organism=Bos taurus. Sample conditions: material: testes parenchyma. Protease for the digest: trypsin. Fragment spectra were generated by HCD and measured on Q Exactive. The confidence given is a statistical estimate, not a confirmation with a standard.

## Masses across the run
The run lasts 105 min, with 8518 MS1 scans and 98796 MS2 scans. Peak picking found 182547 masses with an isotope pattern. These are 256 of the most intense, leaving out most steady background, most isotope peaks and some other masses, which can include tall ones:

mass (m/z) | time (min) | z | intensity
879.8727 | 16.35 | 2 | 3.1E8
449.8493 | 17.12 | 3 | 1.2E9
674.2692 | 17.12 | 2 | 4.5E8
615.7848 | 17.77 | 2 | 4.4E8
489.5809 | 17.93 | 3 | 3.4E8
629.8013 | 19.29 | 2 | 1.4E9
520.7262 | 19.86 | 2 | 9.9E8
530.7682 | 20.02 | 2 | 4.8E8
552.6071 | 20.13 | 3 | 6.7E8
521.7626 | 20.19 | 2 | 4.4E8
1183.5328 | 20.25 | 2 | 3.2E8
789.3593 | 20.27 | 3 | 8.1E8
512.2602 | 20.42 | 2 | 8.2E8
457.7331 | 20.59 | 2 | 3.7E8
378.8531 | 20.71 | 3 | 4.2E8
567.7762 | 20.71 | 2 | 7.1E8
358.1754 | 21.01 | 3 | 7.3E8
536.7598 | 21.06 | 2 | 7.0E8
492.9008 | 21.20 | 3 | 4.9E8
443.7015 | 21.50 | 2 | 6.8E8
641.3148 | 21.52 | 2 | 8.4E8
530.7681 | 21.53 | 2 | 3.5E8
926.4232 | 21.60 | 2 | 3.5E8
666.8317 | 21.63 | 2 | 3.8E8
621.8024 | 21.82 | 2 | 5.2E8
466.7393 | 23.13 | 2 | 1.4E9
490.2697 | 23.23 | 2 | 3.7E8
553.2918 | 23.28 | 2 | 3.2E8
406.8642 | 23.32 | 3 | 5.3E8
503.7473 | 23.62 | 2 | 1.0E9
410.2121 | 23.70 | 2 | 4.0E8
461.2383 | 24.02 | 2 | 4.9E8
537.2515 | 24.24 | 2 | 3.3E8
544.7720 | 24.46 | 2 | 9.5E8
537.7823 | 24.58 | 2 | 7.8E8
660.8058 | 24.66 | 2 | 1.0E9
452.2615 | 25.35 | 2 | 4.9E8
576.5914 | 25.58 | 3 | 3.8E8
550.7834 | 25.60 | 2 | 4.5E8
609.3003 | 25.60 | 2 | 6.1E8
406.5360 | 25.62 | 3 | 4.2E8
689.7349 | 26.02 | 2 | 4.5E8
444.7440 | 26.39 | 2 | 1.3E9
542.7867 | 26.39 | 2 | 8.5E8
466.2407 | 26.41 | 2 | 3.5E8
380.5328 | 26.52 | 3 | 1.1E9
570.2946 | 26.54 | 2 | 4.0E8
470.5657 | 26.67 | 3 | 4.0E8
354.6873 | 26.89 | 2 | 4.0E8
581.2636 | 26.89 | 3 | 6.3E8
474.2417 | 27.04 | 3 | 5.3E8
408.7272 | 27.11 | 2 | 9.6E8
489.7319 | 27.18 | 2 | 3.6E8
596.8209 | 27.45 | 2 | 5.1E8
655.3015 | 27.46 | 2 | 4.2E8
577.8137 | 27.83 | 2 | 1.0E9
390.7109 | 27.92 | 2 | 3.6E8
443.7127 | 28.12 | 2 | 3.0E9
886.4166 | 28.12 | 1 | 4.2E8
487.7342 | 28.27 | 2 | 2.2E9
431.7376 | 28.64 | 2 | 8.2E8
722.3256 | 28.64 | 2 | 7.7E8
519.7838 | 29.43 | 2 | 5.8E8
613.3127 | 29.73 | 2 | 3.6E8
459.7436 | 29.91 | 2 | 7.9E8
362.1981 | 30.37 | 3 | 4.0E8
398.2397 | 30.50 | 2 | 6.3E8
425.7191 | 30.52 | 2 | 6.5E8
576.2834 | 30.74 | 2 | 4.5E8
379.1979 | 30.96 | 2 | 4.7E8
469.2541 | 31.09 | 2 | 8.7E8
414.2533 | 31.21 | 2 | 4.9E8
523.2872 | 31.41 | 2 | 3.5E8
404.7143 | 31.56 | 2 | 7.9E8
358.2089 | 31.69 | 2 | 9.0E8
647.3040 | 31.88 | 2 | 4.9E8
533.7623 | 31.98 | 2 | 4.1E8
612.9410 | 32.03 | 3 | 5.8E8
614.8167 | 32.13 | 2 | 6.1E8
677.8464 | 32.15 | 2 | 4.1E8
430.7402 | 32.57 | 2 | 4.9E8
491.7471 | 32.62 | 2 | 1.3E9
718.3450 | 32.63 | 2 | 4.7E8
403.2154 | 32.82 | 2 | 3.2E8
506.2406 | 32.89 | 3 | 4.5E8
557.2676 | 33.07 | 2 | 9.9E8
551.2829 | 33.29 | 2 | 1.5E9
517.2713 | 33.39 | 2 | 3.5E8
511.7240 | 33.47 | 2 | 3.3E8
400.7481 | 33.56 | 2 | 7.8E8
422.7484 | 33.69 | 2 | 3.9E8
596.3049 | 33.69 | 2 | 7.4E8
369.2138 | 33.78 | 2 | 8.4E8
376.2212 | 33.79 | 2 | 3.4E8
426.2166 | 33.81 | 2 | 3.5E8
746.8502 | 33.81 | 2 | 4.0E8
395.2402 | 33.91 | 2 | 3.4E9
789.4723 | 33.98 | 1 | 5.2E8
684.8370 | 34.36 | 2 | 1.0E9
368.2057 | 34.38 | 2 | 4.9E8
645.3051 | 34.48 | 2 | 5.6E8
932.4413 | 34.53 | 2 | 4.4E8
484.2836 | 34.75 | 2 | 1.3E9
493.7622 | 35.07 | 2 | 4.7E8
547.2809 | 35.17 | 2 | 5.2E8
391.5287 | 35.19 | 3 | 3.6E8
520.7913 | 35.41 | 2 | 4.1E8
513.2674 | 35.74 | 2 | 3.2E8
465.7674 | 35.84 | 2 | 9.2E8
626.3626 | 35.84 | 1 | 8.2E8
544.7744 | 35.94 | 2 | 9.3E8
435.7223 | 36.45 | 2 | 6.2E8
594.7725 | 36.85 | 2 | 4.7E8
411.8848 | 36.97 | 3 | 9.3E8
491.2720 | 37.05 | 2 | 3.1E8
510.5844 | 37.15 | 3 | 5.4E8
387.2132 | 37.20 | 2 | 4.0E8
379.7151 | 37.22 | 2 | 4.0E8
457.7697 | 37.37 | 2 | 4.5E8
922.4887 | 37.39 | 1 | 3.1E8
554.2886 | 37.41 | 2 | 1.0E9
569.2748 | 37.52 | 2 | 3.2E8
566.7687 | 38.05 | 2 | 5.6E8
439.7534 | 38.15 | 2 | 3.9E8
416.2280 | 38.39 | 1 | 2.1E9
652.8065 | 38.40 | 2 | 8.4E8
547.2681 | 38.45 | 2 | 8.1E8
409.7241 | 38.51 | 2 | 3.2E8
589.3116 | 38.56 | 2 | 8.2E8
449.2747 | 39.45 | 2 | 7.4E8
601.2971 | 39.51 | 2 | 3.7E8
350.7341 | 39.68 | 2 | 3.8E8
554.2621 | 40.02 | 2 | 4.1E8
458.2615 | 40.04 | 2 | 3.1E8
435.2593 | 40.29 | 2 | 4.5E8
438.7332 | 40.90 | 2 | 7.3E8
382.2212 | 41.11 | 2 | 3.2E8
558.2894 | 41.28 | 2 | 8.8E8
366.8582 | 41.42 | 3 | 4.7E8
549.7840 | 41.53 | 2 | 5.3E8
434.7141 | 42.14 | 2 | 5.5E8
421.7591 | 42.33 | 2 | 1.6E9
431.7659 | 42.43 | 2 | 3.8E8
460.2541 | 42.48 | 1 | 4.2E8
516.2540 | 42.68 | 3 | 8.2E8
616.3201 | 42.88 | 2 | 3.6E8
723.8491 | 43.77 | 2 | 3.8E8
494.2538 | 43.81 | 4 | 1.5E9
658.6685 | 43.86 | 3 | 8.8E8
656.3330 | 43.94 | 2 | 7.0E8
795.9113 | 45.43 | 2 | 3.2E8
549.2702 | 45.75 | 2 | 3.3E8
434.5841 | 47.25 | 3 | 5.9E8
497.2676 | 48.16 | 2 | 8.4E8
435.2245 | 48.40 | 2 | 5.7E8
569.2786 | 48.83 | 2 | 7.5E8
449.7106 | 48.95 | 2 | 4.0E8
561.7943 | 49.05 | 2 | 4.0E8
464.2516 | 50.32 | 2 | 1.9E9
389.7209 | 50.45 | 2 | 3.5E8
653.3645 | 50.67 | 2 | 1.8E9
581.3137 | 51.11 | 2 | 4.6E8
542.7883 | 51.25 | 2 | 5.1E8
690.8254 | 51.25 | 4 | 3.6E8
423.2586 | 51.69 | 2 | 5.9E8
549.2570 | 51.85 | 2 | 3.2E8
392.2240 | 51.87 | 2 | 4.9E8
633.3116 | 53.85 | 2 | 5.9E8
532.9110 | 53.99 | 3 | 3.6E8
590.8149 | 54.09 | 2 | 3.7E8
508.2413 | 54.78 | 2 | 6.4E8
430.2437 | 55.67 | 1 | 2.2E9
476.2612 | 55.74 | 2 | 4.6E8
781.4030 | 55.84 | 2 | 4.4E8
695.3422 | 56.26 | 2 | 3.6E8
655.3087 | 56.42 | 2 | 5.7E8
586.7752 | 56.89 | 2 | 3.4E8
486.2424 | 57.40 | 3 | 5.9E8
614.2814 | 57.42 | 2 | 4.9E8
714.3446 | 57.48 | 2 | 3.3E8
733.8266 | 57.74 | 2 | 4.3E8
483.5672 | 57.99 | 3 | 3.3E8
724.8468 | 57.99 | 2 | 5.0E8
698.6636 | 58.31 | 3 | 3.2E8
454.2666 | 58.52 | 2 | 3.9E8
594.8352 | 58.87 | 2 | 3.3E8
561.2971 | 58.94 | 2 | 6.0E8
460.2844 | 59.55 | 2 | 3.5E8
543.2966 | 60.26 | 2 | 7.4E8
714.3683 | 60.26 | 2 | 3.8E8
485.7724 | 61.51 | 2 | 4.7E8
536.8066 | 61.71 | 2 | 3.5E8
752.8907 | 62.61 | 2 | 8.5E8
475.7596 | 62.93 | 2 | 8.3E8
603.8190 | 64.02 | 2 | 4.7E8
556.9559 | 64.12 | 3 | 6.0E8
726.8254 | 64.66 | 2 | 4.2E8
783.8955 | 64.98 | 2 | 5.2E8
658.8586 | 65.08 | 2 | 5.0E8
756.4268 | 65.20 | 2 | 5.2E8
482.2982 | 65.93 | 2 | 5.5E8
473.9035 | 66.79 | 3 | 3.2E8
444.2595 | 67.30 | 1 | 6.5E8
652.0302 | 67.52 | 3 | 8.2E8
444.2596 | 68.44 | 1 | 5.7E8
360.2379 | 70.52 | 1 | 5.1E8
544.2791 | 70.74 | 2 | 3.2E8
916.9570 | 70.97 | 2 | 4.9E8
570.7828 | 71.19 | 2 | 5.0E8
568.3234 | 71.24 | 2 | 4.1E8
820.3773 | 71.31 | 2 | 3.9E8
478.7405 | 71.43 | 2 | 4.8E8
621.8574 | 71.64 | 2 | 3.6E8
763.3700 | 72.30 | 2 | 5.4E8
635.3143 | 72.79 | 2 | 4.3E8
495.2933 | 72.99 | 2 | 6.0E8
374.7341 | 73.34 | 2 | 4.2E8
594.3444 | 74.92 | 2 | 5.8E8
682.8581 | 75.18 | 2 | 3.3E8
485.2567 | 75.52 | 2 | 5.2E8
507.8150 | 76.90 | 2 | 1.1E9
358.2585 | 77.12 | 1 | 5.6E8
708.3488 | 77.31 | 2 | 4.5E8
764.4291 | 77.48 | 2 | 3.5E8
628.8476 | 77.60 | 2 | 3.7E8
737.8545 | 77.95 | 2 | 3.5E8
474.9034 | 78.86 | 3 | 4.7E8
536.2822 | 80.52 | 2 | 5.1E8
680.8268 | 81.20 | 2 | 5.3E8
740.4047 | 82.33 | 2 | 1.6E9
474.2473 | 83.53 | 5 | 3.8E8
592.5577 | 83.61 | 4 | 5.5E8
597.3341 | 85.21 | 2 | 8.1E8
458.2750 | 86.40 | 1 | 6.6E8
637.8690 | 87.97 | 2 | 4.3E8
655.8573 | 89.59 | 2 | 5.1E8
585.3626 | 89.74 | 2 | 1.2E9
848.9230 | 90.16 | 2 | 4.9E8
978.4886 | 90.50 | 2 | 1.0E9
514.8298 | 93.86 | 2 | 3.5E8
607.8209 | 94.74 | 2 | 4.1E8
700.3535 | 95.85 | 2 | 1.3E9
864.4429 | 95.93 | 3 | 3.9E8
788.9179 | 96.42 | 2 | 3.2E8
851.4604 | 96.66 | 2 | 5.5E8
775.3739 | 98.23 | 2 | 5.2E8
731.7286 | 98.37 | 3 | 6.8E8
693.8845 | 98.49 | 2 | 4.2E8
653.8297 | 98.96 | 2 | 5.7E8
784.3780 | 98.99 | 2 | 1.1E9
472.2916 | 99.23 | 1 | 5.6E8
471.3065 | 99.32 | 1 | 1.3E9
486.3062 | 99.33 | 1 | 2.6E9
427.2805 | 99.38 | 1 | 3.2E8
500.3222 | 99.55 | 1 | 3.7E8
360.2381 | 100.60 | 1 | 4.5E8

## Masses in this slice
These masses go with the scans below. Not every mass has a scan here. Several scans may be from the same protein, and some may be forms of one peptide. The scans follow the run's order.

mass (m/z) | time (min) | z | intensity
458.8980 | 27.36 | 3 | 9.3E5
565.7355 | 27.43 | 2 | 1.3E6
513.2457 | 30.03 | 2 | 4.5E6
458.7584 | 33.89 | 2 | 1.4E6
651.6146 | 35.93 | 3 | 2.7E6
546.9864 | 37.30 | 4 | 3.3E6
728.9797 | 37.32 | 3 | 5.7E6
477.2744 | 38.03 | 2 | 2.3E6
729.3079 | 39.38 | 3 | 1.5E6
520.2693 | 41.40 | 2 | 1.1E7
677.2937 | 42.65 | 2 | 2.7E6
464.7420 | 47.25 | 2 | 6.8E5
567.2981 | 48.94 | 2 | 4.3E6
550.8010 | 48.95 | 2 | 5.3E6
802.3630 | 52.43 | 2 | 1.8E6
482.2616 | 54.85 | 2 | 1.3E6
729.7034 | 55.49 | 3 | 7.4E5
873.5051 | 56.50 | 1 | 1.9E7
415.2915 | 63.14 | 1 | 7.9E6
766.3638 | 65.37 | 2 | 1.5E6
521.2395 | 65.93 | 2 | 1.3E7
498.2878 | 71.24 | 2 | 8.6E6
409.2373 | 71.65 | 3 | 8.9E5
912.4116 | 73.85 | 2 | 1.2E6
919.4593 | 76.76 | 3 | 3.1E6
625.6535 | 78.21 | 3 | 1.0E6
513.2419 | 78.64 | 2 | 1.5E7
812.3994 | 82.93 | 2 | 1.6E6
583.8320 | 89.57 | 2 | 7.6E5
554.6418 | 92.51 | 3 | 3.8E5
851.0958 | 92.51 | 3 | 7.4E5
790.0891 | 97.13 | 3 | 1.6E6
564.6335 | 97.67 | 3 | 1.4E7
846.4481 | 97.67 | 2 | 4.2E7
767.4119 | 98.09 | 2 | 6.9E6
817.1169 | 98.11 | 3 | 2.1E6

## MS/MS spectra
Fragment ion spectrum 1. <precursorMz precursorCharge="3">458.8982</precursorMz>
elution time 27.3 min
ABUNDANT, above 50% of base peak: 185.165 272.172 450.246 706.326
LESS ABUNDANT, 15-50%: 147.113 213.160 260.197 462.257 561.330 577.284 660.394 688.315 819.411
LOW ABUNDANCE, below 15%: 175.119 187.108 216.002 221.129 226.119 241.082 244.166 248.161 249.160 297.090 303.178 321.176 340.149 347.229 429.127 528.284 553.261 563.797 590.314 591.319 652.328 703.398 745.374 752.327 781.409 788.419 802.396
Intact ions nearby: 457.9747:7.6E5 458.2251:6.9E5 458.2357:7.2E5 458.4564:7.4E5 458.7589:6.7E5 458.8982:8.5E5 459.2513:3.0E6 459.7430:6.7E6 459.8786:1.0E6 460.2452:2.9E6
Fragment annotation:
175.119,y(1)
303.178,y(2)
462.257,y(8)-NH3²⁺
528.284,y(9)²⁺
563.797,y(10)²⁺
Peptide: M(+15.99)TADGRLPVDQR, probable, 90%
Source protein: Mitochondrial 2-oxoglutarate/malate carrier protein (SLC25A11, P22292)

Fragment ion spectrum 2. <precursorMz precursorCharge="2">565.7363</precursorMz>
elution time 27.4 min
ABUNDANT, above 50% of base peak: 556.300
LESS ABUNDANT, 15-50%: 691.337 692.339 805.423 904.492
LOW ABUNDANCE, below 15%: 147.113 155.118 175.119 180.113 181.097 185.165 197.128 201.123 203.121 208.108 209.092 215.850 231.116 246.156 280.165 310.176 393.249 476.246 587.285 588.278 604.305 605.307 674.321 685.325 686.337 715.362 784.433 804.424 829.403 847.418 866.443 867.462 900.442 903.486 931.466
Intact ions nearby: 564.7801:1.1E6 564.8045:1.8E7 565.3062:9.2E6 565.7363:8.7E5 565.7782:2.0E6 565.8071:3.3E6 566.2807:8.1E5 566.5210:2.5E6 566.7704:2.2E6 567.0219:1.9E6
Fragment annotation:
147.113,y(1)
310.176,y(2)
588.278,y(4)
685.325,y(5)
Peptide: DSNEPYDYK, probable, 90%
Source protein: Kynurenine aminotransferase 3 (A0AAF6YGX9)
Probably mixed in: QPVLSQTEAR, charge 2, m/z 564.80; its peaks: y(1) 175.119, y(2) 246.156, y(4) 476.246, y(5) 604.305, y(6) 691.337, y(7) 804.424, y(8) 903.486

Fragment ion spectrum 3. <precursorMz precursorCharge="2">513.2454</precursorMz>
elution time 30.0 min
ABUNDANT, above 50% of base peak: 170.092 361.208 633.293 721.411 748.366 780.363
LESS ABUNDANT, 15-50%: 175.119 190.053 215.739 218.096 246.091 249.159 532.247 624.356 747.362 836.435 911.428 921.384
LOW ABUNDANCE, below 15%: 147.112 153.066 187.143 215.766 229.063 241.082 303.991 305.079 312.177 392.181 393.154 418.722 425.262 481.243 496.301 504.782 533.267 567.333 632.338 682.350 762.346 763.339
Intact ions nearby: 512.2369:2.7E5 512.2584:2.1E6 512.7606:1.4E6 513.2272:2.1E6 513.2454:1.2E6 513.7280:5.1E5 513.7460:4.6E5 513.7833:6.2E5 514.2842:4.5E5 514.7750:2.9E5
Fragment annotation:
175.119,y(1)
190.053,b(1)
241.082,b(2)-CH4SO
305.079,b(2)
312.177,y(2)
361.208,y(7)²⁺
418.722,y(8)²⁺
425.262,y(3)
481.243,parent-CH4SO²⁺
496.301,y(4)
567.333,y(5)
624.356,y(6)
721.411,y(7)
836.435,y(8)
Peptide: (+42.01)-M(+15.99)DPGAALHR, confident, 99%
Source protein: Ras-related protein Rab-12 (RAB12, A0AAA9S5W8)
Probably mixed in: IYDVEQTR, charge 2, m/z 512.26; its peaks: b(3) 392.181, y(4) 533.267, y(5) 632.338, y(6) 747.362

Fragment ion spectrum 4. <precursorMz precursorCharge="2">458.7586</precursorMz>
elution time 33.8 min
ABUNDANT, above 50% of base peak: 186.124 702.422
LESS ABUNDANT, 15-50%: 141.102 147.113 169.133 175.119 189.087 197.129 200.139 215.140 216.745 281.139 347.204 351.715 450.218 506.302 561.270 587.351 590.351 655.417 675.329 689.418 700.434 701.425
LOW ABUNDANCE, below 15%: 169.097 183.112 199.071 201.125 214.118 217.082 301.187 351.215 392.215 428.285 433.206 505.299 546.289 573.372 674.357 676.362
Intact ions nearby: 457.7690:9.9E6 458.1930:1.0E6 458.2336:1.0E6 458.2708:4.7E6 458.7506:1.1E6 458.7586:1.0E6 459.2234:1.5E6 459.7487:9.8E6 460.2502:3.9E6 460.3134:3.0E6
Fragment annotation:
147.113,y(1)
189.087,a(2)
199.071,b(2)-H2O
217.082,b(2)
587.351,y(5)
700.434,y(6)
Peptide: DTLAQLQK, probable, 90%
Source protein: Coiled-coil domain-containing protein 86 (CCDC86, Q2TBX7)

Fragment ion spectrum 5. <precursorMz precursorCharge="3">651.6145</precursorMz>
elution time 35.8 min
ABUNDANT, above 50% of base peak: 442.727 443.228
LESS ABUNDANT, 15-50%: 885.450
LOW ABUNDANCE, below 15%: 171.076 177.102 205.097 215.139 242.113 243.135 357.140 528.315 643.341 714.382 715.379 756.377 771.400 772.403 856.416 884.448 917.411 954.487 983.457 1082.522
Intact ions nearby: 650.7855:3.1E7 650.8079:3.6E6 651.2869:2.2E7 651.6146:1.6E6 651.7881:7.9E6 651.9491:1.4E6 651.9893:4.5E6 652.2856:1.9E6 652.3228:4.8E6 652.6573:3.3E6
Fragment annotation:
954.487,y(9)
Peptide: HDEDIDNC(+57.02)PLQEGPEGK, possible, 60%
Source protein: Probable cystatin-15 (Q2NKZ5), if the peptide is right

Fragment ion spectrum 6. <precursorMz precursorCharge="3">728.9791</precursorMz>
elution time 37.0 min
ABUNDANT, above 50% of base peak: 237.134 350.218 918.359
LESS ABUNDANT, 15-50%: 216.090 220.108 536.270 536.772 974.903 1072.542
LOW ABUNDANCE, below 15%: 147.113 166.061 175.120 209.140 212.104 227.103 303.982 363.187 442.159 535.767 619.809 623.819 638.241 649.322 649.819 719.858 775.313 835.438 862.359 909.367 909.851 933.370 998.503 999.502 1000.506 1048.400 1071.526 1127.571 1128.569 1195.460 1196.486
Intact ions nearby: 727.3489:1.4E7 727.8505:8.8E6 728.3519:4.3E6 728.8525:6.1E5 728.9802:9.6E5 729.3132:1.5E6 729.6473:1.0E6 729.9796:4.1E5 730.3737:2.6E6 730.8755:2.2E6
Fragment annotation:
147.113,y(1)
209.140,a(2)
212.104,int PN
237.134,b(2)
350.218,b(3)
363.187,y(3)
442.159,int PNDD
638.241,y(5)
909.851,y(16)-NH3²⁺
918.359,y(16)²⁺
933.370,y(8)
974.903,y(17)²⁺
1048.400,y(9)
1195.460,y(10)
Peptide: VHIPNDDAQFDASHC(+57.02)DSEK, confident, 99%
Source protein: Histone-binding protein RBBP7 (RBBP7, Q3SWX8)

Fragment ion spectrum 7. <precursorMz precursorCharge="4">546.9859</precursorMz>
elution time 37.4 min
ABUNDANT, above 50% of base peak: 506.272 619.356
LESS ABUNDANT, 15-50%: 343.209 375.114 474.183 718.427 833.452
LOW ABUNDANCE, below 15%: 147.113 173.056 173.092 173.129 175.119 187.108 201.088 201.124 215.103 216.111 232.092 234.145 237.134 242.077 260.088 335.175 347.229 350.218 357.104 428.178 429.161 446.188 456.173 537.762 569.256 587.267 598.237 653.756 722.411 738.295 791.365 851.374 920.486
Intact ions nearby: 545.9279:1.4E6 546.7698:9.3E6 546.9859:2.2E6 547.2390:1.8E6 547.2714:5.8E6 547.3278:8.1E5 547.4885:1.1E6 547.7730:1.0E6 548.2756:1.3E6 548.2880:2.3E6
The same neutral mass as scan 6, in a different charge state and at about the same time. The peaks in common include scan 6's b(2), b(3) and y(1).
Fragment annotation:
147.113,y(1)
173.092,y(3)-H2O²⁺
237.134,b(2)
350.218,b(3)
598.237,y(10)²⁺
653.756,y(11)-NH3²⁺
791.365,b(7)
Peptide: VHIPNDDAQFDASHC(+57.02)DSEK, probable, 90%
Source protein: Histone-binding protein RBBP7 (RBBP7, Q3SWX8)
Probably mixed in: DGSDVIYPAR, charge 2, m/z 546.77; its peaks: b(2) 173.056, y(1) 175.119, b(3) 260.088, y(3) 343.209, b(4) 375.114, b(5) 474.183, y(4) 506.272, b(6) 587.267, y(5) 619.356, y(6) 718.427, y(7) 833.452, y(8) 920.486

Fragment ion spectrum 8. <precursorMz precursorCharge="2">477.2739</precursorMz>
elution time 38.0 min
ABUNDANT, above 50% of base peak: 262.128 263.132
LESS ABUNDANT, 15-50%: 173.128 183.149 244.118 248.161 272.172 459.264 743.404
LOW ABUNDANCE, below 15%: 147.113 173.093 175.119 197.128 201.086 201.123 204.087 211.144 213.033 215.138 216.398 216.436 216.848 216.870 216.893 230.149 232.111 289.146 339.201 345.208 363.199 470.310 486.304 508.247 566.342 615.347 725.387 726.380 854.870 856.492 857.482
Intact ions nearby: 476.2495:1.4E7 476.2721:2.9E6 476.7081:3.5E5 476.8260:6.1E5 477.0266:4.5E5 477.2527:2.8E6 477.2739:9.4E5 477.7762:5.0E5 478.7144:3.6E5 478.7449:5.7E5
Fragment annotation:
175.119,y(1)
183.149,a(2)
211.144,b(2)
272.172,y(2)
339.201,b(3)
363.199,y(6)-H2O²⁺
486.304,y(4)
615.347,y(5)
726.380,y(6)-NH3
743.404,y(6)
856.492,y(7)
Peptide: PLQELTPR, confident, 99%
Source protein: Coiled-coil domain-containing protein 86 (CCDC86, Q2TBX7)

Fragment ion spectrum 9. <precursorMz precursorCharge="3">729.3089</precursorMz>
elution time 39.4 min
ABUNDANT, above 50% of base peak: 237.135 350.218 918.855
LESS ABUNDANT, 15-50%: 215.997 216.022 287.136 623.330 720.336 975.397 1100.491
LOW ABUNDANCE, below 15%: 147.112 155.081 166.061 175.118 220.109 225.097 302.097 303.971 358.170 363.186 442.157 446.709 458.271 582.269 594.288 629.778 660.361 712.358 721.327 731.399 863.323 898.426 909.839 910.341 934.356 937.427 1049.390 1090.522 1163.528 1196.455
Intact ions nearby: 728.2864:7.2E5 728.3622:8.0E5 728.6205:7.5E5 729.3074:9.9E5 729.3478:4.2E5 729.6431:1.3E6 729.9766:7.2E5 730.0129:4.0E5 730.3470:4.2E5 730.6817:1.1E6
Fragment annotation: none made
Peptide: no confident match

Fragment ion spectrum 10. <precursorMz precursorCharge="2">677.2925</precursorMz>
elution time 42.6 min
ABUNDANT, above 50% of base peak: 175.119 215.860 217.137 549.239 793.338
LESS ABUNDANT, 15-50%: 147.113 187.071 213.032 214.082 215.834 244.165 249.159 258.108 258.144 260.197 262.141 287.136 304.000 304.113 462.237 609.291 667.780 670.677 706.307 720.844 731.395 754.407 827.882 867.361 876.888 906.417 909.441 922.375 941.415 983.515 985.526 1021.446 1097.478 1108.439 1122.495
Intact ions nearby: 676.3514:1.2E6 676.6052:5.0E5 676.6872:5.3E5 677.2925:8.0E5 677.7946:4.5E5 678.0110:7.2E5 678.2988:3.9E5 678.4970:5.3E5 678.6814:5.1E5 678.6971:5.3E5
Fragment annotation:
147.113,y(1)
214.082,b(3)-H2O
258.144,y(2)-H2O
304.113,int STD
462.237,y(3)
706.307,y(5)
793.338,y(6)
906.417,y(7)
1021.446,y(8)
1122.495,y(9)
Peptide: GSSTDISEDWEK, confident, 99%
Source protein: BSD domain-containing protein 1 (BSDC1, Q3SX22)

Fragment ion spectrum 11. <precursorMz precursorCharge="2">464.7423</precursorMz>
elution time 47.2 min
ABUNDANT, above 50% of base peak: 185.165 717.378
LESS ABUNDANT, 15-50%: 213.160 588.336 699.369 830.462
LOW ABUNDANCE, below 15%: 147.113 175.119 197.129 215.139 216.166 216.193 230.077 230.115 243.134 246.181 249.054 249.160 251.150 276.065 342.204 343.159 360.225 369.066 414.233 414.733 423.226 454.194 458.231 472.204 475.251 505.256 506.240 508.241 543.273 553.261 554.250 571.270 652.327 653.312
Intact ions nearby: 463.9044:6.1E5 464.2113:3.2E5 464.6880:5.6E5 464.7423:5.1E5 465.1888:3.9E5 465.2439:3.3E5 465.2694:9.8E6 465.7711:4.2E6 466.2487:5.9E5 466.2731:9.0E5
Fragment annotation:
147.113,y(1)
230.115,b(2)
423.226,y(3)
699.369,y(5)
Peptide: TQYLFEK, probable, 85%
Source protein: Heparan-sulfate 6-O-sulfotransferase (HS6ST2, A0A3Q1LS54)

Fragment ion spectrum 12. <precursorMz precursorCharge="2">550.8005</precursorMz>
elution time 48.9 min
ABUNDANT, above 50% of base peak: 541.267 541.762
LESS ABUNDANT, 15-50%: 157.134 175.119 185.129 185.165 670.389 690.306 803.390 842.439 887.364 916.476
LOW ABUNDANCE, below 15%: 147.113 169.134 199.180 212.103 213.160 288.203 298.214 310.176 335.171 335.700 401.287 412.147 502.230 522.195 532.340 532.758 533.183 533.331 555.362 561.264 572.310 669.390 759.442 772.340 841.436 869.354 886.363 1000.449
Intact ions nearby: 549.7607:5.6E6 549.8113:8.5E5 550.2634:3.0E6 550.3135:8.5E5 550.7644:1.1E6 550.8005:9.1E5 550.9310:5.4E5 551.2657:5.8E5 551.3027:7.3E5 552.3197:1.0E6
Fragment annotation:
157.134,a(2)
175.119,y(1)
185.129,b(2)
298.214,b(3)
561.264,y(4)
690.306,y(5)
803.390,y(6)
916.476,y(7)
Peptide: ALLLEEQER, confident, 99%
Source protein: a variant or close relative of Kynurenine aminotransferase 3 (A0AAF6YGX9)

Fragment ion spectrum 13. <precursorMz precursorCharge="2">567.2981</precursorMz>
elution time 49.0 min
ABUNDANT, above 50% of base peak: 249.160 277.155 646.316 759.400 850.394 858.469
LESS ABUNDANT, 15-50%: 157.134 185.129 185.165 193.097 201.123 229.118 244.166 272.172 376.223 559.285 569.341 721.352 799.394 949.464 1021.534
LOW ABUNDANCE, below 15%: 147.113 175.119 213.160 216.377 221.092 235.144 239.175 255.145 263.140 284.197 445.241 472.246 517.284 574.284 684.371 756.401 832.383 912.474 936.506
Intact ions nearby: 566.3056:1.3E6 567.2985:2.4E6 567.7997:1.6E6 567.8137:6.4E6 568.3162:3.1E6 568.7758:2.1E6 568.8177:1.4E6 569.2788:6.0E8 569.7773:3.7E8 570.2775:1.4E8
Fragment annotation:
147.113,y(1)
157.134,a(2)
185.129,b(2)
244.166,y(2)
284.197,b(3)
445.241,y(4)
574.284,y(5)
721.352,y(6)
832.383,y(7)-H2O
850.394,y(7)
949.464,y(8)
Peptide: ALVEFESNPK, confident, 99%
Source protein: a variant or close relative of Coiled-coil domain-containing protein 86 (CCDC86, Q2TBX7)
Probably mixed in: GYLDDPTVPR, charge 2, m/z 566.78; its peaks: y(1) 175.119, b(2) 221.092, y(2) 272.172, y(5) 569.341, y(6) 684.371, y(7) 799.394, y(8) 912.474

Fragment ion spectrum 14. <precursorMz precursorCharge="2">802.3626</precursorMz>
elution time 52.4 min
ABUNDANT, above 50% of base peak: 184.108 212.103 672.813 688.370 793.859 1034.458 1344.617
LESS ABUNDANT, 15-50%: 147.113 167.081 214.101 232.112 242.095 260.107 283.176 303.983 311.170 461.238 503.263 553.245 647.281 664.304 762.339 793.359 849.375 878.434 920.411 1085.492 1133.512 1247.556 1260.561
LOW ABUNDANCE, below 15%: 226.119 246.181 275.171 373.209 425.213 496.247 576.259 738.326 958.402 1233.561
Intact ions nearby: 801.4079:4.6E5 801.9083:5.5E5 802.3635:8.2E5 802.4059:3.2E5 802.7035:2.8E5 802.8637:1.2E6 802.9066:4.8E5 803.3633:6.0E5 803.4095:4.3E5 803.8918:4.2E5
Fragment annotation:
147.113,y(1)
184.108,int PN-CO
212.103,int PN
232.112,a(2)
242.095,b(2)-H2O
260.107,b(2)
275.171,y(3)
311.170,int PNV
425.213,int PNVN
461.238,y(5)
553.245,b(5)-NH3
576.259,y(6)
664.304,y(13)-NH3²⁺
672.813,y(13)²⁺
738.326,y(14)²⁺
762.339,y(7)
793.359,parent-H2O²⁺
793.859,parent-NH3²⁺
849.375,y(8)
920.411,y(9)
1034.458,y(10)
1133.512,y(11)
1247.556,y(12)
1344.617,y(13)
Peptide: QMPNVNASWDGEGAK, confident, 99%
Source protein: Pyruvate dehydrogenase protein X component (PDHX, P22439)

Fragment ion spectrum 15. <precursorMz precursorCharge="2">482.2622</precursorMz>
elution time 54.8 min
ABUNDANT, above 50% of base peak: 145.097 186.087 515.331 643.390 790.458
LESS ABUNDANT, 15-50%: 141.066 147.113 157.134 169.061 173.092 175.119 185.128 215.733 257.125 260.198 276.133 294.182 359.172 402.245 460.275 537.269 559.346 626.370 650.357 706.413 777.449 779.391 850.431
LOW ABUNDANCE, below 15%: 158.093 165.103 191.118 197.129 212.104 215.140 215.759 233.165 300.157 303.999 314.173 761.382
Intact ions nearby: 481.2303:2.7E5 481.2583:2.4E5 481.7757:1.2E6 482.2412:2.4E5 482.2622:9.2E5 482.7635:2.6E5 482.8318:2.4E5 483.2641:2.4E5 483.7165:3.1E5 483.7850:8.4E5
Fragment annotation:
147.113,y(1)
157.134,a(2)
185.128,b(2)
294.182,y(2)
300.157,int ELG
314.173,b(3)
537.269,y(5)
650.357,y(6)
761.382,y(7)-H2O
779.391,y(7)
850.431,y(8)
Peptide: LAELGADFK, confident, 99%
Source protein: Bis(monoacylglycero)phosphate synthase CLN5 (CLN5, Q1ZYR0)
Probably mixed in: ANAFVAELK, charge 2, m/z 481.77; its peaks: b(2) 186.087, b(3) 257.125, y(2) 260.198, y(4) 460.275, y(5) 559.346, y(6) 706.413, y(7) 777.449

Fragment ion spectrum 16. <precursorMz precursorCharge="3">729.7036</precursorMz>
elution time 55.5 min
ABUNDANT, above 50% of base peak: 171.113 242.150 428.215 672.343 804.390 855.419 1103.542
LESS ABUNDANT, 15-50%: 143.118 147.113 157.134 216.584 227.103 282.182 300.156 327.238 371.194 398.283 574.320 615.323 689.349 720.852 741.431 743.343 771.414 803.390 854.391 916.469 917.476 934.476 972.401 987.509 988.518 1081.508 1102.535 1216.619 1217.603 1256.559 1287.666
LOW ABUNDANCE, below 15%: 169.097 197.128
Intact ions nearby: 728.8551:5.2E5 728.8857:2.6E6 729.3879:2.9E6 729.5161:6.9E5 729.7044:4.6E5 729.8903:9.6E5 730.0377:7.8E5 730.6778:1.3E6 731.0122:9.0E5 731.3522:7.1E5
Fragment annotation:
147.113,y(1)
428.215,y(9)²⁺
854.391,y(18)²⁺
855.419,y(9)
1081.508,y(11)
Peptide: VVPALPESGQAGPEPPEAEGGAK, possible, 60%
Source protein: Rho guanine nucleotide exchange factor 11 (ARHGEF11, A0A3Q1LNE2), if the peptide is right
Probably mixed in: NEHVDYVDVGGAYVGPTQNR, charge 3, m/z 730.68; its peaks: y(5) 615.323, y(6) 672.343, y(7) 771.414, y(8) 934.476, b(8) 972.401, b(12) 1256.559

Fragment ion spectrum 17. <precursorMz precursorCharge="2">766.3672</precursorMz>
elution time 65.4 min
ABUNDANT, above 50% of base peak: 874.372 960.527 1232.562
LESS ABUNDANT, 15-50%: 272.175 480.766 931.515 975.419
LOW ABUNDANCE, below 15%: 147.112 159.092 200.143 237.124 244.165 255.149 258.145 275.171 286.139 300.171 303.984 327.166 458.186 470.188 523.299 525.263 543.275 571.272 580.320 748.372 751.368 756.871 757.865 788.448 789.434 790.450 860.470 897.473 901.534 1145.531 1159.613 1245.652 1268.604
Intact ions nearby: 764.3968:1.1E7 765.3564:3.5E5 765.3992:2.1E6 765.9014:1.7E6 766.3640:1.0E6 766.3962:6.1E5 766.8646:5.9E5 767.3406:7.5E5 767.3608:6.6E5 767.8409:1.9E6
Fragment annotation:
159.092,W immonium
255.149,y(2)-NH3
258.145,int LSG
272.175,y(2)
300.171,b(2)
757.865,parent-NH3²⁺
874.372,y(7)
975.419,y(8)
1145.531,y(10)
1232.562,y(11)
Peptide: WLSGLTPEQ(+0.98)SC(+57.02)PR, likely, 65%
Source protein: TAP binding protein (TAPBP, A0AAA9SIH1), if the peptide is right

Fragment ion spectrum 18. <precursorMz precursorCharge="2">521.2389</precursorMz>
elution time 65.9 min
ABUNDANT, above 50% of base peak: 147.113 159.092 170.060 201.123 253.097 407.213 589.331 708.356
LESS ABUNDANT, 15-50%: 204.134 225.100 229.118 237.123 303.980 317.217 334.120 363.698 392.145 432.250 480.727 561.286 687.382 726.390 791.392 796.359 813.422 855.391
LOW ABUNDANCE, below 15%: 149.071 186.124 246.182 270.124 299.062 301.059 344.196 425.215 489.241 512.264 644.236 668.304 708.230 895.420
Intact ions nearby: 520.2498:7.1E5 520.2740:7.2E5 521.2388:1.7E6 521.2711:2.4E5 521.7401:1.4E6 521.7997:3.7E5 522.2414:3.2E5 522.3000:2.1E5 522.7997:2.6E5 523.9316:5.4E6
Fragment annotation:
147.113,y(1)
159.092,W immonium
186.124,y(2)-H2O
204.134,y(2)
270.124,b(2)-CH4SO
317.217,y(3)
334.120,b(2)
392.145,int FED
432.250,y(4)
489.241,parent-CH4SO²⁺
561.286,y(5)
708.356,y(6)
791.392,y(7)-CH4SO
855.391,y(7)
Peptide: WM(+15.99)FEDIGK, confident, 99%
Source protein: Probable cystatin-15 (Q2NKZ5)

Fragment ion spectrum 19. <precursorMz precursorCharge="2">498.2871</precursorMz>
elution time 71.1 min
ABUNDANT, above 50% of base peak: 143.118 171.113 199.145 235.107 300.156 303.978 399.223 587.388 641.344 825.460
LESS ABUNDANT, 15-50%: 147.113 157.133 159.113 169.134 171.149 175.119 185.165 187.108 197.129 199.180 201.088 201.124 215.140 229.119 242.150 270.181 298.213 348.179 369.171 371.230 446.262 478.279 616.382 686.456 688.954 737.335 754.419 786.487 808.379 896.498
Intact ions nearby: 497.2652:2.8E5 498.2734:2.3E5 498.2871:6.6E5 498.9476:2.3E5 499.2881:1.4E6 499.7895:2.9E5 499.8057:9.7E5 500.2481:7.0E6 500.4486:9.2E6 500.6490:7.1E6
Fragment annotation:
143.118,a(2)
171.113,b(2)
175.119,y(1)
242.150,b(3)
478.279,y(4)
641.344,y(5)
754.419,y(6)
825.460,y(7)
896.498,y(8)
Peptide: VAALYGFVR, confident, 99%
Source protein: UBX domain-containing protein 6 (UBXN6, Q2KIJ6)

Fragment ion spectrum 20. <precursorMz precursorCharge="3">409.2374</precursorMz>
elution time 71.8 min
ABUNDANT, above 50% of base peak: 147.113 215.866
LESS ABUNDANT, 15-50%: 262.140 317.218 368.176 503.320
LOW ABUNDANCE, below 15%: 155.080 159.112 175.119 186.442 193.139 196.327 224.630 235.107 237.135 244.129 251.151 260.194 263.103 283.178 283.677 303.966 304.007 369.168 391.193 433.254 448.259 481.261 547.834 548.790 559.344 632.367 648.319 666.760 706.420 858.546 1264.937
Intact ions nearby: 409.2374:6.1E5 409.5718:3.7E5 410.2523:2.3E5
Fragment annotation:
147.113,y(1)
159.112,y(3)²⁺
237.135,int VH
244.129,int SVG
251.151,int HL
260.194,y(2)
317.218,y(3)
368.176,b(3)
481.261,b(4)
503.320,y(5)
547.834,y(10)²⁺
632.367,y(6)
858.546,y(8)
Peptide: MVHLLESVGLK, confident, 99%
Source protein: Kynurenine aminotransferase 3 (A0AAF6YGX9)

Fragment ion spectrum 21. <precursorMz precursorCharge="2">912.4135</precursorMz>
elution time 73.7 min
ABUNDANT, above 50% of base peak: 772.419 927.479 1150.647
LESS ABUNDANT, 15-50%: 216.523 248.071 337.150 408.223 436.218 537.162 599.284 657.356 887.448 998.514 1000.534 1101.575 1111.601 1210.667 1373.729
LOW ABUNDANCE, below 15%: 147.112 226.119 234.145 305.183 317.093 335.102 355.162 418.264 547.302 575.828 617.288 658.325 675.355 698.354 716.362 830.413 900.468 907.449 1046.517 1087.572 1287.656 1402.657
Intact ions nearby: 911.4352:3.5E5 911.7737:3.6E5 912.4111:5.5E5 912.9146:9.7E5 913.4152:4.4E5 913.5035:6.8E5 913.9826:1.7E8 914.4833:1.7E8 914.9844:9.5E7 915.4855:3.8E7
Fragment annotation:
147.112,y(1)
234.145,y(2)
248.071,b(2)
305.183,y(3)
317.093,b(3)-H2O
335.102,b(3)
337.150,int PQE-H2O
355.162,int PQE
418.264,y(4)
537.162,b(5)
547.302,y(5)
657.356,y(6)-H2O
772.419,y(7)
887.448,y(8)
1000.534,y(9)
1101.575,y(10)
1287.656,y(11)
Peptide: C(+57.02)SSSDWTLDPQELASK, confident, 99%
Source protein: Kynurenine aminotransferase 3 (A0AAF6YGX9)

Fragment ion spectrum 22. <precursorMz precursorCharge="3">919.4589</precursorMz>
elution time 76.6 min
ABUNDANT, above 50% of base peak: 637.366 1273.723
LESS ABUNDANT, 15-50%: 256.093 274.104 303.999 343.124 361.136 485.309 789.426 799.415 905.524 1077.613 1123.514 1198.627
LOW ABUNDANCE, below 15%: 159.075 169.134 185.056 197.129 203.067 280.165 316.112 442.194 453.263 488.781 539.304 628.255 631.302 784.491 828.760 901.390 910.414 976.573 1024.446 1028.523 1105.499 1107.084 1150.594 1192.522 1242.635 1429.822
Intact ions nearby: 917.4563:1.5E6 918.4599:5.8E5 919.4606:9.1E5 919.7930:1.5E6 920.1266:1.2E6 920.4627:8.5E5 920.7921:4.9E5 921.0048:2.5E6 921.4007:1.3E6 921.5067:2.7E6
Fragment annotation:
159.075,int SA
169.134,int VP-CO
185.056,b(2)-H2O
197.129,int VP
203.067,b(2)
256.093,b(3)-H2O
274.104,b(3)
343.124,b(4)-H2O
361.136,b(4)
453.263,y(8)²⁺
485.309,y(4)
488.781,y(9)²⁺
539.304,y(10)²⁺
628.255,b(7)-H2O
637.366,y(12)²⁺
905.524,y(8)
976.573,y(9)
1077.613,y(10)
1198.627,y(23)²⁺
1273.723,y(12)
1429.822,y(14)
Peptide: DSASPSTSSFSC(+57.02)LGVPVTAPSHVPIQK, probable, 90%
Source protein: Cullin-4B (CUL4B, A0AAA9T9F6)

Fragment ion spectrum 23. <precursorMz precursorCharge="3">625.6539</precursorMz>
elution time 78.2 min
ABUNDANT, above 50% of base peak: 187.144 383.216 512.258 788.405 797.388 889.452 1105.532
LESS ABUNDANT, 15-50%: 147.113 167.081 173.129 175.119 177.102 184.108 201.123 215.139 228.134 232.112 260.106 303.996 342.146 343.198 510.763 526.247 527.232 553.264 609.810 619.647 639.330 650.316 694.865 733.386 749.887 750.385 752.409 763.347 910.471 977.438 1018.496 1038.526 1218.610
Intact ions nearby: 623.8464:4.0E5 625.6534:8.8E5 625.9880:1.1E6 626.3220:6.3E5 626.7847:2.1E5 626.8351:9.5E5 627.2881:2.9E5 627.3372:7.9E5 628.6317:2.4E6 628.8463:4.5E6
Fragment annotation:
173.129,int LS-CO
175.119,y(1)
201.123,int LS
228.134,int VQ
232.112,a(2)
260.106,b(2)
342.146,b(3)-NH3
383.216,y(3)
512.258,y(4)
526.247,b(5)-H2O
527.232,b(5)-NH3
553.264,y(9)²⁺
609.810,y(10)²⁺
619.647,parent-H2O³⁺
639.330,b(6)-H2O
694.865,y(12)²⁺
749.887,y(13)-H2O²⁺
750.385,y(13)-NH3²⁺
752.409,b(7)-H2O
788.405,y(6)
889.452,y(7)
1018.496,y(8)
1105.532,y(9)
1218.610,y(10)
Peptide: QMVQGLLSETYLEAHR, confident, 99%
Source protein: DNA replication licensing factor MCM7 (MCM7, Q3ZBH9)

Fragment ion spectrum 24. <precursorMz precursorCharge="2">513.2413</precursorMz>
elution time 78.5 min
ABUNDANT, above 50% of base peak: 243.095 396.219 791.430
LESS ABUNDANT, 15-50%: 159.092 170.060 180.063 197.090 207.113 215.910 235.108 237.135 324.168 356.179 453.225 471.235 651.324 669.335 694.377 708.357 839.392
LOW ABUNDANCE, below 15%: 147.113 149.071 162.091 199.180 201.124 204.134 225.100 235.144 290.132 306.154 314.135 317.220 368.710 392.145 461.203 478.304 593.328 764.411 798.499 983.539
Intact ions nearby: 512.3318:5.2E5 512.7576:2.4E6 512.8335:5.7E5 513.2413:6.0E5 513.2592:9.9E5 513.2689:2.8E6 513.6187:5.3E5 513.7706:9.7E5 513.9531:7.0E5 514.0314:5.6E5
Against scan 18, this peptide measures about 16.00 Da lighter. Shared peaks include scan 18's y(1), y(2), y(3) and y(6). Moved by the same mass: that scan's y(7) to 839.392.
Fragment annotation:
147.113,y(1)
159.092,W immonium
204.134,y(2)
290.132,a(2)
317.220,y(3)
708.357,y(6)
839.392,y(7)
Peptide: WMFEDIGK, probable, 90%
Source protein: Probable cystatin-15 (Q2NKZ5)

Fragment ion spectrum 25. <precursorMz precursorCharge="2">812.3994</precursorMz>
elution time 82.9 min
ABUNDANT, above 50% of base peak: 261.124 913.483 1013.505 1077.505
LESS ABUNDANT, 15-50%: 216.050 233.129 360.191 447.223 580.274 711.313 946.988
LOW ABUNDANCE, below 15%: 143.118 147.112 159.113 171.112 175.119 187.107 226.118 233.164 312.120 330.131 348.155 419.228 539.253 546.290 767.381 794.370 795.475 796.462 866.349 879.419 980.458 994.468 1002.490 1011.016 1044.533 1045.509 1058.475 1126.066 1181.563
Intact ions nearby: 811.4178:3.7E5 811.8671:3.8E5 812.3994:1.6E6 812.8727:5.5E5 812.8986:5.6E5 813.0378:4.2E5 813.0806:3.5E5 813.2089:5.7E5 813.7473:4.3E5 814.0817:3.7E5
Fragment annotation:
147.112,y(1)
312.120,b(3)-H2O
330.131,b(3)
580.274,b(5)
711.313,b(6)
913.483,y(8)
1044.533,y(9)
Peptide: (+42.01)-ASEIHMPGPEC(+57.02)LIK, probable, 90%
Source protein: Kynurenine aminotransferase 3 (A0AAF6YGX9)

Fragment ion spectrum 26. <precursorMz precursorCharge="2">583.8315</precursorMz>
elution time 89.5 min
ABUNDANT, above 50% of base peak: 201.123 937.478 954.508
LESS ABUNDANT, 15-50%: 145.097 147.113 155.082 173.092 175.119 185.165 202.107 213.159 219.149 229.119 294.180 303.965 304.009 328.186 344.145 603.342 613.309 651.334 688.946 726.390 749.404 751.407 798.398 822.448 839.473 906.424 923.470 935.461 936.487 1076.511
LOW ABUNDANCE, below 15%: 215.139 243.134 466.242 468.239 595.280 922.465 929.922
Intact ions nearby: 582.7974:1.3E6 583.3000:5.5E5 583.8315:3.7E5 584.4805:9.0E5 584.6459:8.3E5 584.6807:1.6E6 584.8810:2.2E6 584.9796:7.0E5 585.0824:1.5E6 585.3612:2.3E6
Fragment annotation:
175.119,y(1)
185.165,a(2)
213.159,b(2)
328.186,b(3)
466.242,y(3)
613.309,y(4)
726.390,y(5)
822.448,y(6)-NH3
839.473,y(6)
936.487,y(7)-H2O
937.478,y(7)-NH3
954.508,y(7)
Peptide: VLDLIFYQR, confident, 99%
Source protein: Rho guanine nucleotide exchange factor 11 (ARHGEF11, A0A3Q1LNE2)

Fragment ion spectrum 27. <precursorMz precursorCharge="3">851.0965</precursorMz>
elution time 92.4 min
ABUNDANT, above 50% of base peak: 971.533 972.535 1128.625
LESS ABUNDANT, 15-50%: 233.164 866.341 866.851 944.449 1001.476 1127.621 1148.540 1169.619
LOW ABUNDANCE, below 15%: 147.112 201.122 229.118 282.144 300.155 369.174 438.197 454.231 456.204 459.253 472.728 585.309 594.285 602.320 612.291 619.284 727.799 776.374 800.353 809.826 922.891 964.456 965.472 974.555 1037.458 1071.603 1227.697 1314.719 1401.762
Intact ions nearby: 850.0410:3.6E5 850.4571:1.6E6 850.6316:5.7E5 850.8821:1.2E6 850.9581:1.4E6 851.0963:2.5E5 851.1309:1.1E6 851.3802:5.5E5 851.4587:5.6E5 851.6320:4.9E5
Fragment annotation:
147.112,y(1)
201.122,y(2)-NH3
282.144,b(3)-H2O
300.155,b(3)
369.174,b(4)-H2O
585.309,y(12)²⁺
1169.619,y(12)
Peptide: AVESVVTSPWYYPATDLAQSPAAK, possible, 60%
Source protein: Gem-associated protein 8 (GEMIN8, Q1LZ79), if the peptide is right

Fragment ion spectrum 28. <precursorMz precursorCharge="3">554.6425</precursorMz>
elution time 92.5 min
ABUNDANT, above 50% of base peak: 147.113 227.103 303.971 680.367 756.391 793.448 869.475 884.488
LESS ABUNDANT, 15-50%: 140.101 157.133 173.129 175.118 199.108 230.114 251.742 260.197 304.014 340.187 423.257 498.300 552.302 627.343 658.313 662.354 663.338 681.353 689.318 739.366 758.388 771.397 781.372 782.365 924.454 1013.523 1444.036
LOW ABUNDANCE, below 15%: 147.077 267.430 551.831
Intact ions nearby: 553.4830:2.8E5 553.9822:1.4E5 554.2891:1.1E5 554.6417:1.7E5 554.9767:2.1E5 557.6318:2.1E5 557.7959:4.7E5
Fragment annotation:
147.113,y(1)
260.197,y(2)
423.257,y(3)
498.300,b(5)
552.302,y(4)
627.343,b(6)
662.354,y(5)-H2O
663.338,y(5)-NH3
680.367,y(5)
739.366,b(7)-NH3
756.391,b(7)
793.448,y(6)
869.475,b(8)
Peptide: KGIQAEEILQEYLK, confident, 99%
Source protein: Kynurenine aminotransferase 3 (A0AAF6YGX9)

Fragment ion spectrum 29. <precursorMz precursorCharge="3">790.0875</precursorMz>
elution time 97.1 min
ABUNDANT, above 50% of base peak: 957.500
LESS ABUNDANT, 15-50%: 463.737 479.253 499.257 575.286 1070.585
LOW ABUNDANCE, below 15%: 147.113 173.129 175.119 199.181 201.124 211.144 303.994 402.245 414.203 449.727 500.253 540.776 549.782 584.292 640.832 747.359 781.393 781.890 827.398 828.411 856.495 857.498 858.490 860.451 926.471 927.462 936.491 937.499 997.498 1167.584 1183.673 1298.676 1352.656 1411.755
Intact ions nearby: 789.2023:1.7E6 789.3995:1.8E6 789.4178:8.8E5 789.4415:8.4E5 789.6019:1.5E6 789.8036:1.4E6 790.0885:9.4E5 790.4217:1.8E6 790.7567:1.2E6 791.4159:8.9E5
Fragment annotation:
173.129,int SL-CO
175.119,y(1)
201.124,int SL
211.144,int LP
402.245,y(3)
414.203,b(7)²⁺
463.737,b(8)²⁺
479.253,y(8)²⁺
499.257,b(9)²⁺
500.253,y(4)-NH3
540.776,b(10)-H2O²⁺
549.782,b(10)²⁺
584.292,b(11)-H2O²⁺
640.832,b(12)-H2O²⁺
747.359,y(6)
827.398,b(7)
860.451,y(7)
926.471,b(8)
957.500,y(8)
997.498,b(9)
1070.585,y(9)
1167.584,b(11)-H2O
1183.673,y(10)
1298.676,b(12)
1411.755,b(13)
Peptide: QDRDIQAVATSLLPLTEDNLR, confident, 99%
Source protein: Shiftless antiviral inhibitor of ribosomal frameshifting protein homolog (SHFL, Q32L09)

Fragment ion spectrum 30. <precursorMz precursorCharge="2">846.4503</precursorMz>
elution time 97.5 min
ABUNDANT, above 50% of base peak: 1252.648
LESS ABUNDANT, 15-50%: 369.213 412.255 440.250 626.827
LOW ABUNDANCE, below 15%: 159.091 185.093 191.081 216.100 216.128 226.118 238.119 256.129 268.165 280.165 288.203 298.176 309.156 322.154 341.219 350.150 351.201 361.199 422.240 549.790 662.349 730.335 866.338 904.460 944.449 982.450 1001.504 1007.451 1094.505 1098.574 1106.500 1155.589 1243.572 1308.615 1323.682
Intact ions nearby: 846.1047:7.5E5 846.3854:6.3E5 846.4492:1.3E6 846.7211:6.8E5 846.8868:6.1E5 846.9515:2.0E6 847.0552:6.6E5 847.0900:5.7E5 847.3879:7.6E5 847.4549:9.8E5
Fragment annotation:
159.091,W immonium
185.093,int PS
226.118,int APG
238.119,b(3)-H2O
256.129,b(3)
280.165,int PSL-H2O
298.176,int PSL
341.219,a(4)
351.201,b(4)-H2O
361.199,y(2)
369.213,b(4)
412.255,a(5)
422.240,b(5)-H2O
440.250,b(5)
549.790,y(9)²⁺
626.827,y(11)²⁺
662.349,y(12)²⁺
904.460,y(7)
1098.574,y(9)
1155.589,y(10)
1252.648,y(11)
1323.682,y(12)
Peptide: APSLAPGPPPFGLEWR, confident, 99%
Source protein: TAP binding protein (TAPBP, A0AAA9SIH1)

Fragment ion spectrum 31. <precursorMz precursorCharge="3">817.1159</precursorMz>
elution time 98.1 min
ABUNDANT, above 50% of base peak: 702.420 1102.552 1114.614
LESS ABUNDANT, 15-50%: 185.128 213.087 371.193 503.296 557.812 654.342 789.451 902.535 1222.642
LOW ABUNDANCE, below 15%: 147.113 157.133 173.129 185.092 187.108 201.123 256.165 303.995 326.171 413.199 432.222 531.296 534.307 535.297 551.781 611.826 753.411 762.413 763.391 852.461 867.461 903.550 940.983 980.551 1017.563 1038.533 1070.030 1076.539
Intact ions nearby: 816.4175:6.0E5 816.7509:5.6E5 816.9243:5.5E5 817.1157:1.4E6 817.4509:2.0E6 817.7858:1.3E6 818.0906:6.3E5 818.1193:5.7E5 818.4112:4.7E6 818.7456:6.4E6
Fragment annotation:
147.113,y(1)
157.133,a(2)
173.129,int IS-CO
185.092,int PS
185.128,b(2)
187.108,int SV
201.123,int IS
213.087,int DP
256.165,b(3)
326.171,int LPD
371.193,b(4)
557.812,y(10)²⁺
654.342,b(7)
702.420,y(6)
753.411,b(8)
789.451,y(7)
867.461,b(9)
902.535,y(8)
980.551,b(10)
1017.563,y(9)
1114.614,y(10)
1222.642,b(13)
Peptide: LAADPSVVNLGQGLPDISPPVYVK, confident, 99%
Source protein: Kynurenine aminotransferase 3 (A0AAF6YGX9)

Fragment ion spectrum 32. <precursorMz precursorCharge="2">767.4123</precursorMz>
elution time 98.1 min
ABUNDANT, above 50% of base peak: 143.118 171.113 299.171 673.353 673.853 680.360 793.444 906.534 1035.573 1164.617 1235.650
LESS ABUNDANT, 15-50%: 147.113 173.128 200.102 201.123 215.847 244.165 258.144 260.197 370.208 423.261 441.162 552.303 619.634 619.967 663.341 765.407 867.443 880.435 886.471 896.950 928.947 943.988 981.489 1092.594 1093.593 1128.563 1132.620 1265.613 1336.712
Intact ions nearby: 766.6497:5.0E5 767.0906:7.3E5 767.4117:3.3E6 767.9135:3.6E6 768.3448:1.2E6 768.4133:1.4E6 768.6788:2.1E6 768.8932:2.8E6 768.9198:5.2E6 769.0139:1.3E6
Compared with scan 28, this peptide measures about 128.10 Da lighter. Recurring here: scan 28's y(1), y(2), y(3), y(4), y(5) and y(6). Moved by the same mass: that scan's b(5) to 370.208 (b(4) here).
Fragment annotation:
143.118,a(2)
147.113,y(1)
171.113,b(2)
200.102,int QA
260.197,y(2)
299.171,b(3)
370.208,b(4)
423.261,y(3)
552.303,y(4)
663.341,y(5)-NH3
673.353,y(11)-H2O²⁺
673.853,y(11)-H2O²⁺ 13C
680.360,y(5)
793.444,y(6)
906.534,y(7)
1035.573,y(8)
1164.617,y(9)
1235.650,y(10)
Peptide: GIQAEEILQEYLK, confident, 99%
Source protein: Kynurenine aminotransferase 3 (A0AAF6YGX9)
Probably mixed in: ESDDPM(+15.99)AYIHFTAEGEVTFK, charge 3, m/z 768.34; its peaks: y(8) 880.435, y(9) 981.489, y(10) 1128.563, y(11) 1265.613

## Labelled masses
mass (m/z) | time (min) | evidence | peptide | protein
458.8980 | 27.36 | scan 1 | M(+15.99)TADGRLPVDQR | SLC25A11
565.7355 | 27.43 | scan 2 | DSNEPYDYK | Kynurenine aminotransferase 3 (A0AAF6YGX9)
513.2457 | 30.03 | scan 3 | (+42.01)-M(+15.99)DPGAALHR | RAB12
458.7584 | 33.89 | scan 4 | DTLAQLQK | CCDC86
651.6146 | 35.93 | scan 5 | HDEDIDNC(+57.02)PLQEGPEGK (uncertain) | Probable cystatin-15 (Q2NKZ5), if the peptide is right
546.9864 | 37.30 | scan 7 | VHIPNDDAQFDASHC(+57.02)DSEK | RBBP7
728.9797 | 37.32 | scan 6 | VHIPNDDAQFDASHC(+57.02)DSEK | RBBP7
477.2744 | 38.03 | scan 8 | PLQELTPR | CCDC86
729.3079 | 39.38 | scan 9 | not assigned | -
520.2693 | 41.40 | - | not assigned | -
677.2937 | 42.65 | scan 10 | GSSTDISEDWEK | BSDC1
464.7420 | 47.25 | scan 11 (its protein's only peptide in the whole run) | TQYLFEK | HS6ST2 (rests on one peptide)
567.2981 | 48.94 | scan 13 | ALVEFESNPK | a variant or close relative of CCDC86
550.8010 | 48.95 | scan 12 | ALLLEEQER | a variant or close relative of Kynurenine aminotransferase 3 (A0AAF6YGX9)
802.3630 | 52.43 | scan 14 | QMPNVNASWDGEGAK | PDHX
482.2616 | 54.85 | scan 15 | LAELGADFK | CLN5
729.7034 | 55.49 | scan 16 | VVPALPESGQAGPEPPEAEGGAK (uncertain) | ARHGEF11, if the peptide is right
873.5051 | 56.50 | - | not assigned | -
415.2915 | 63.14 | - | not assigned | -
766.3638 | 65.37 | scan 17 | WLSGLTPEQ(+0.98)SC(+57.02)PR (uncertain) | TAPBP, if the peptide is right
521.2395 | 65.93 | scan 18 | WM(+15.99)FEDIGK | Probable cystatin-15 (Q2NKZ5)
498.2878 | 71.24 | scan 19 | VAALYGFVR | UBXN6
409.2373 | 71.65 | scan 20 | MVHLLESVGLK | Kynurenine aminotransferase 3 (A0AAF6YGX9)
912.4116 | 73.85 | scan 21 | C(+57.02)SSSDWTLDPQELASK | Kynurenine aminotransferase 3 (A0AAF6YGX9)
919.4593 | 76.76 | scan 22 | DSASPSTSSFSC(+57.02)LGVPVTAPSHVPIQK | CUL4B
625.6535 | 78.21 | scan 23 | QMVQGLLSETYLEAHR | MCM7
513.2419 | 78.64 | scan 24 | WMFEDIGK | Probable cystatin-15 (Q2NKZ5)
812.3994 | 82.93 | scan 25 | (+42.01)-ASEIHMPGPEC(+57.02)LIK | Kynurenine aminotransferase 3 (A0AAF6YGX9)
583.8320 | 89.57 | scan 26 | VLDLIFYQR | ARHGEF11
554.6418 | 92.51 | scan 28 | KGIQAEEILQEYLK | Kynurenine aminotransferase 3 (A0AAF6YGX9)
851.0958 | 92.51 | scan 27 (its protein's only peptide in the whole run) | AVESVVTSPWYYPATDLAQSPAAK (uncertain) | GEMIN8, if the peptide is right (rests on one peptide)
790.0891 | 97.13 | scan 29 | QDRDIQAVATSLLPLTEDNLR | SHFL
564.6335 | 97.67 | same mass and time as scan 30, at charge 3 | APSLAPGPPPFGLEWR | TAPBP
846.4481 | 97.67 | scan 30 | APSLAPGPPPFGLEWR | TAPBP
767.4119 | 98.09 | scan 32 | GIQAEEILQEYLK | Kynurenine aminotransferase 3 (A0AAF6YGX9)
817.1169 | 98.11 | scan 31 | LAADPSVVNLGQGLPDISPPVYVK | Kynurenine aminotransferase 3 (A0AAF6YGX9)

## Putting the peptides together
- Scans 2, 12, 20, 21, 25, 28, 31 and 32: 8 peptides of Kynurenine aminotransferase 3 (A0AAF6YGX9) or of its close relatives.
- Scans 4, 8 and 13: 3 peptides of Coiled-coil domain-containing protein 86 (CCDC86, Q2TBX7) or of its close relatives.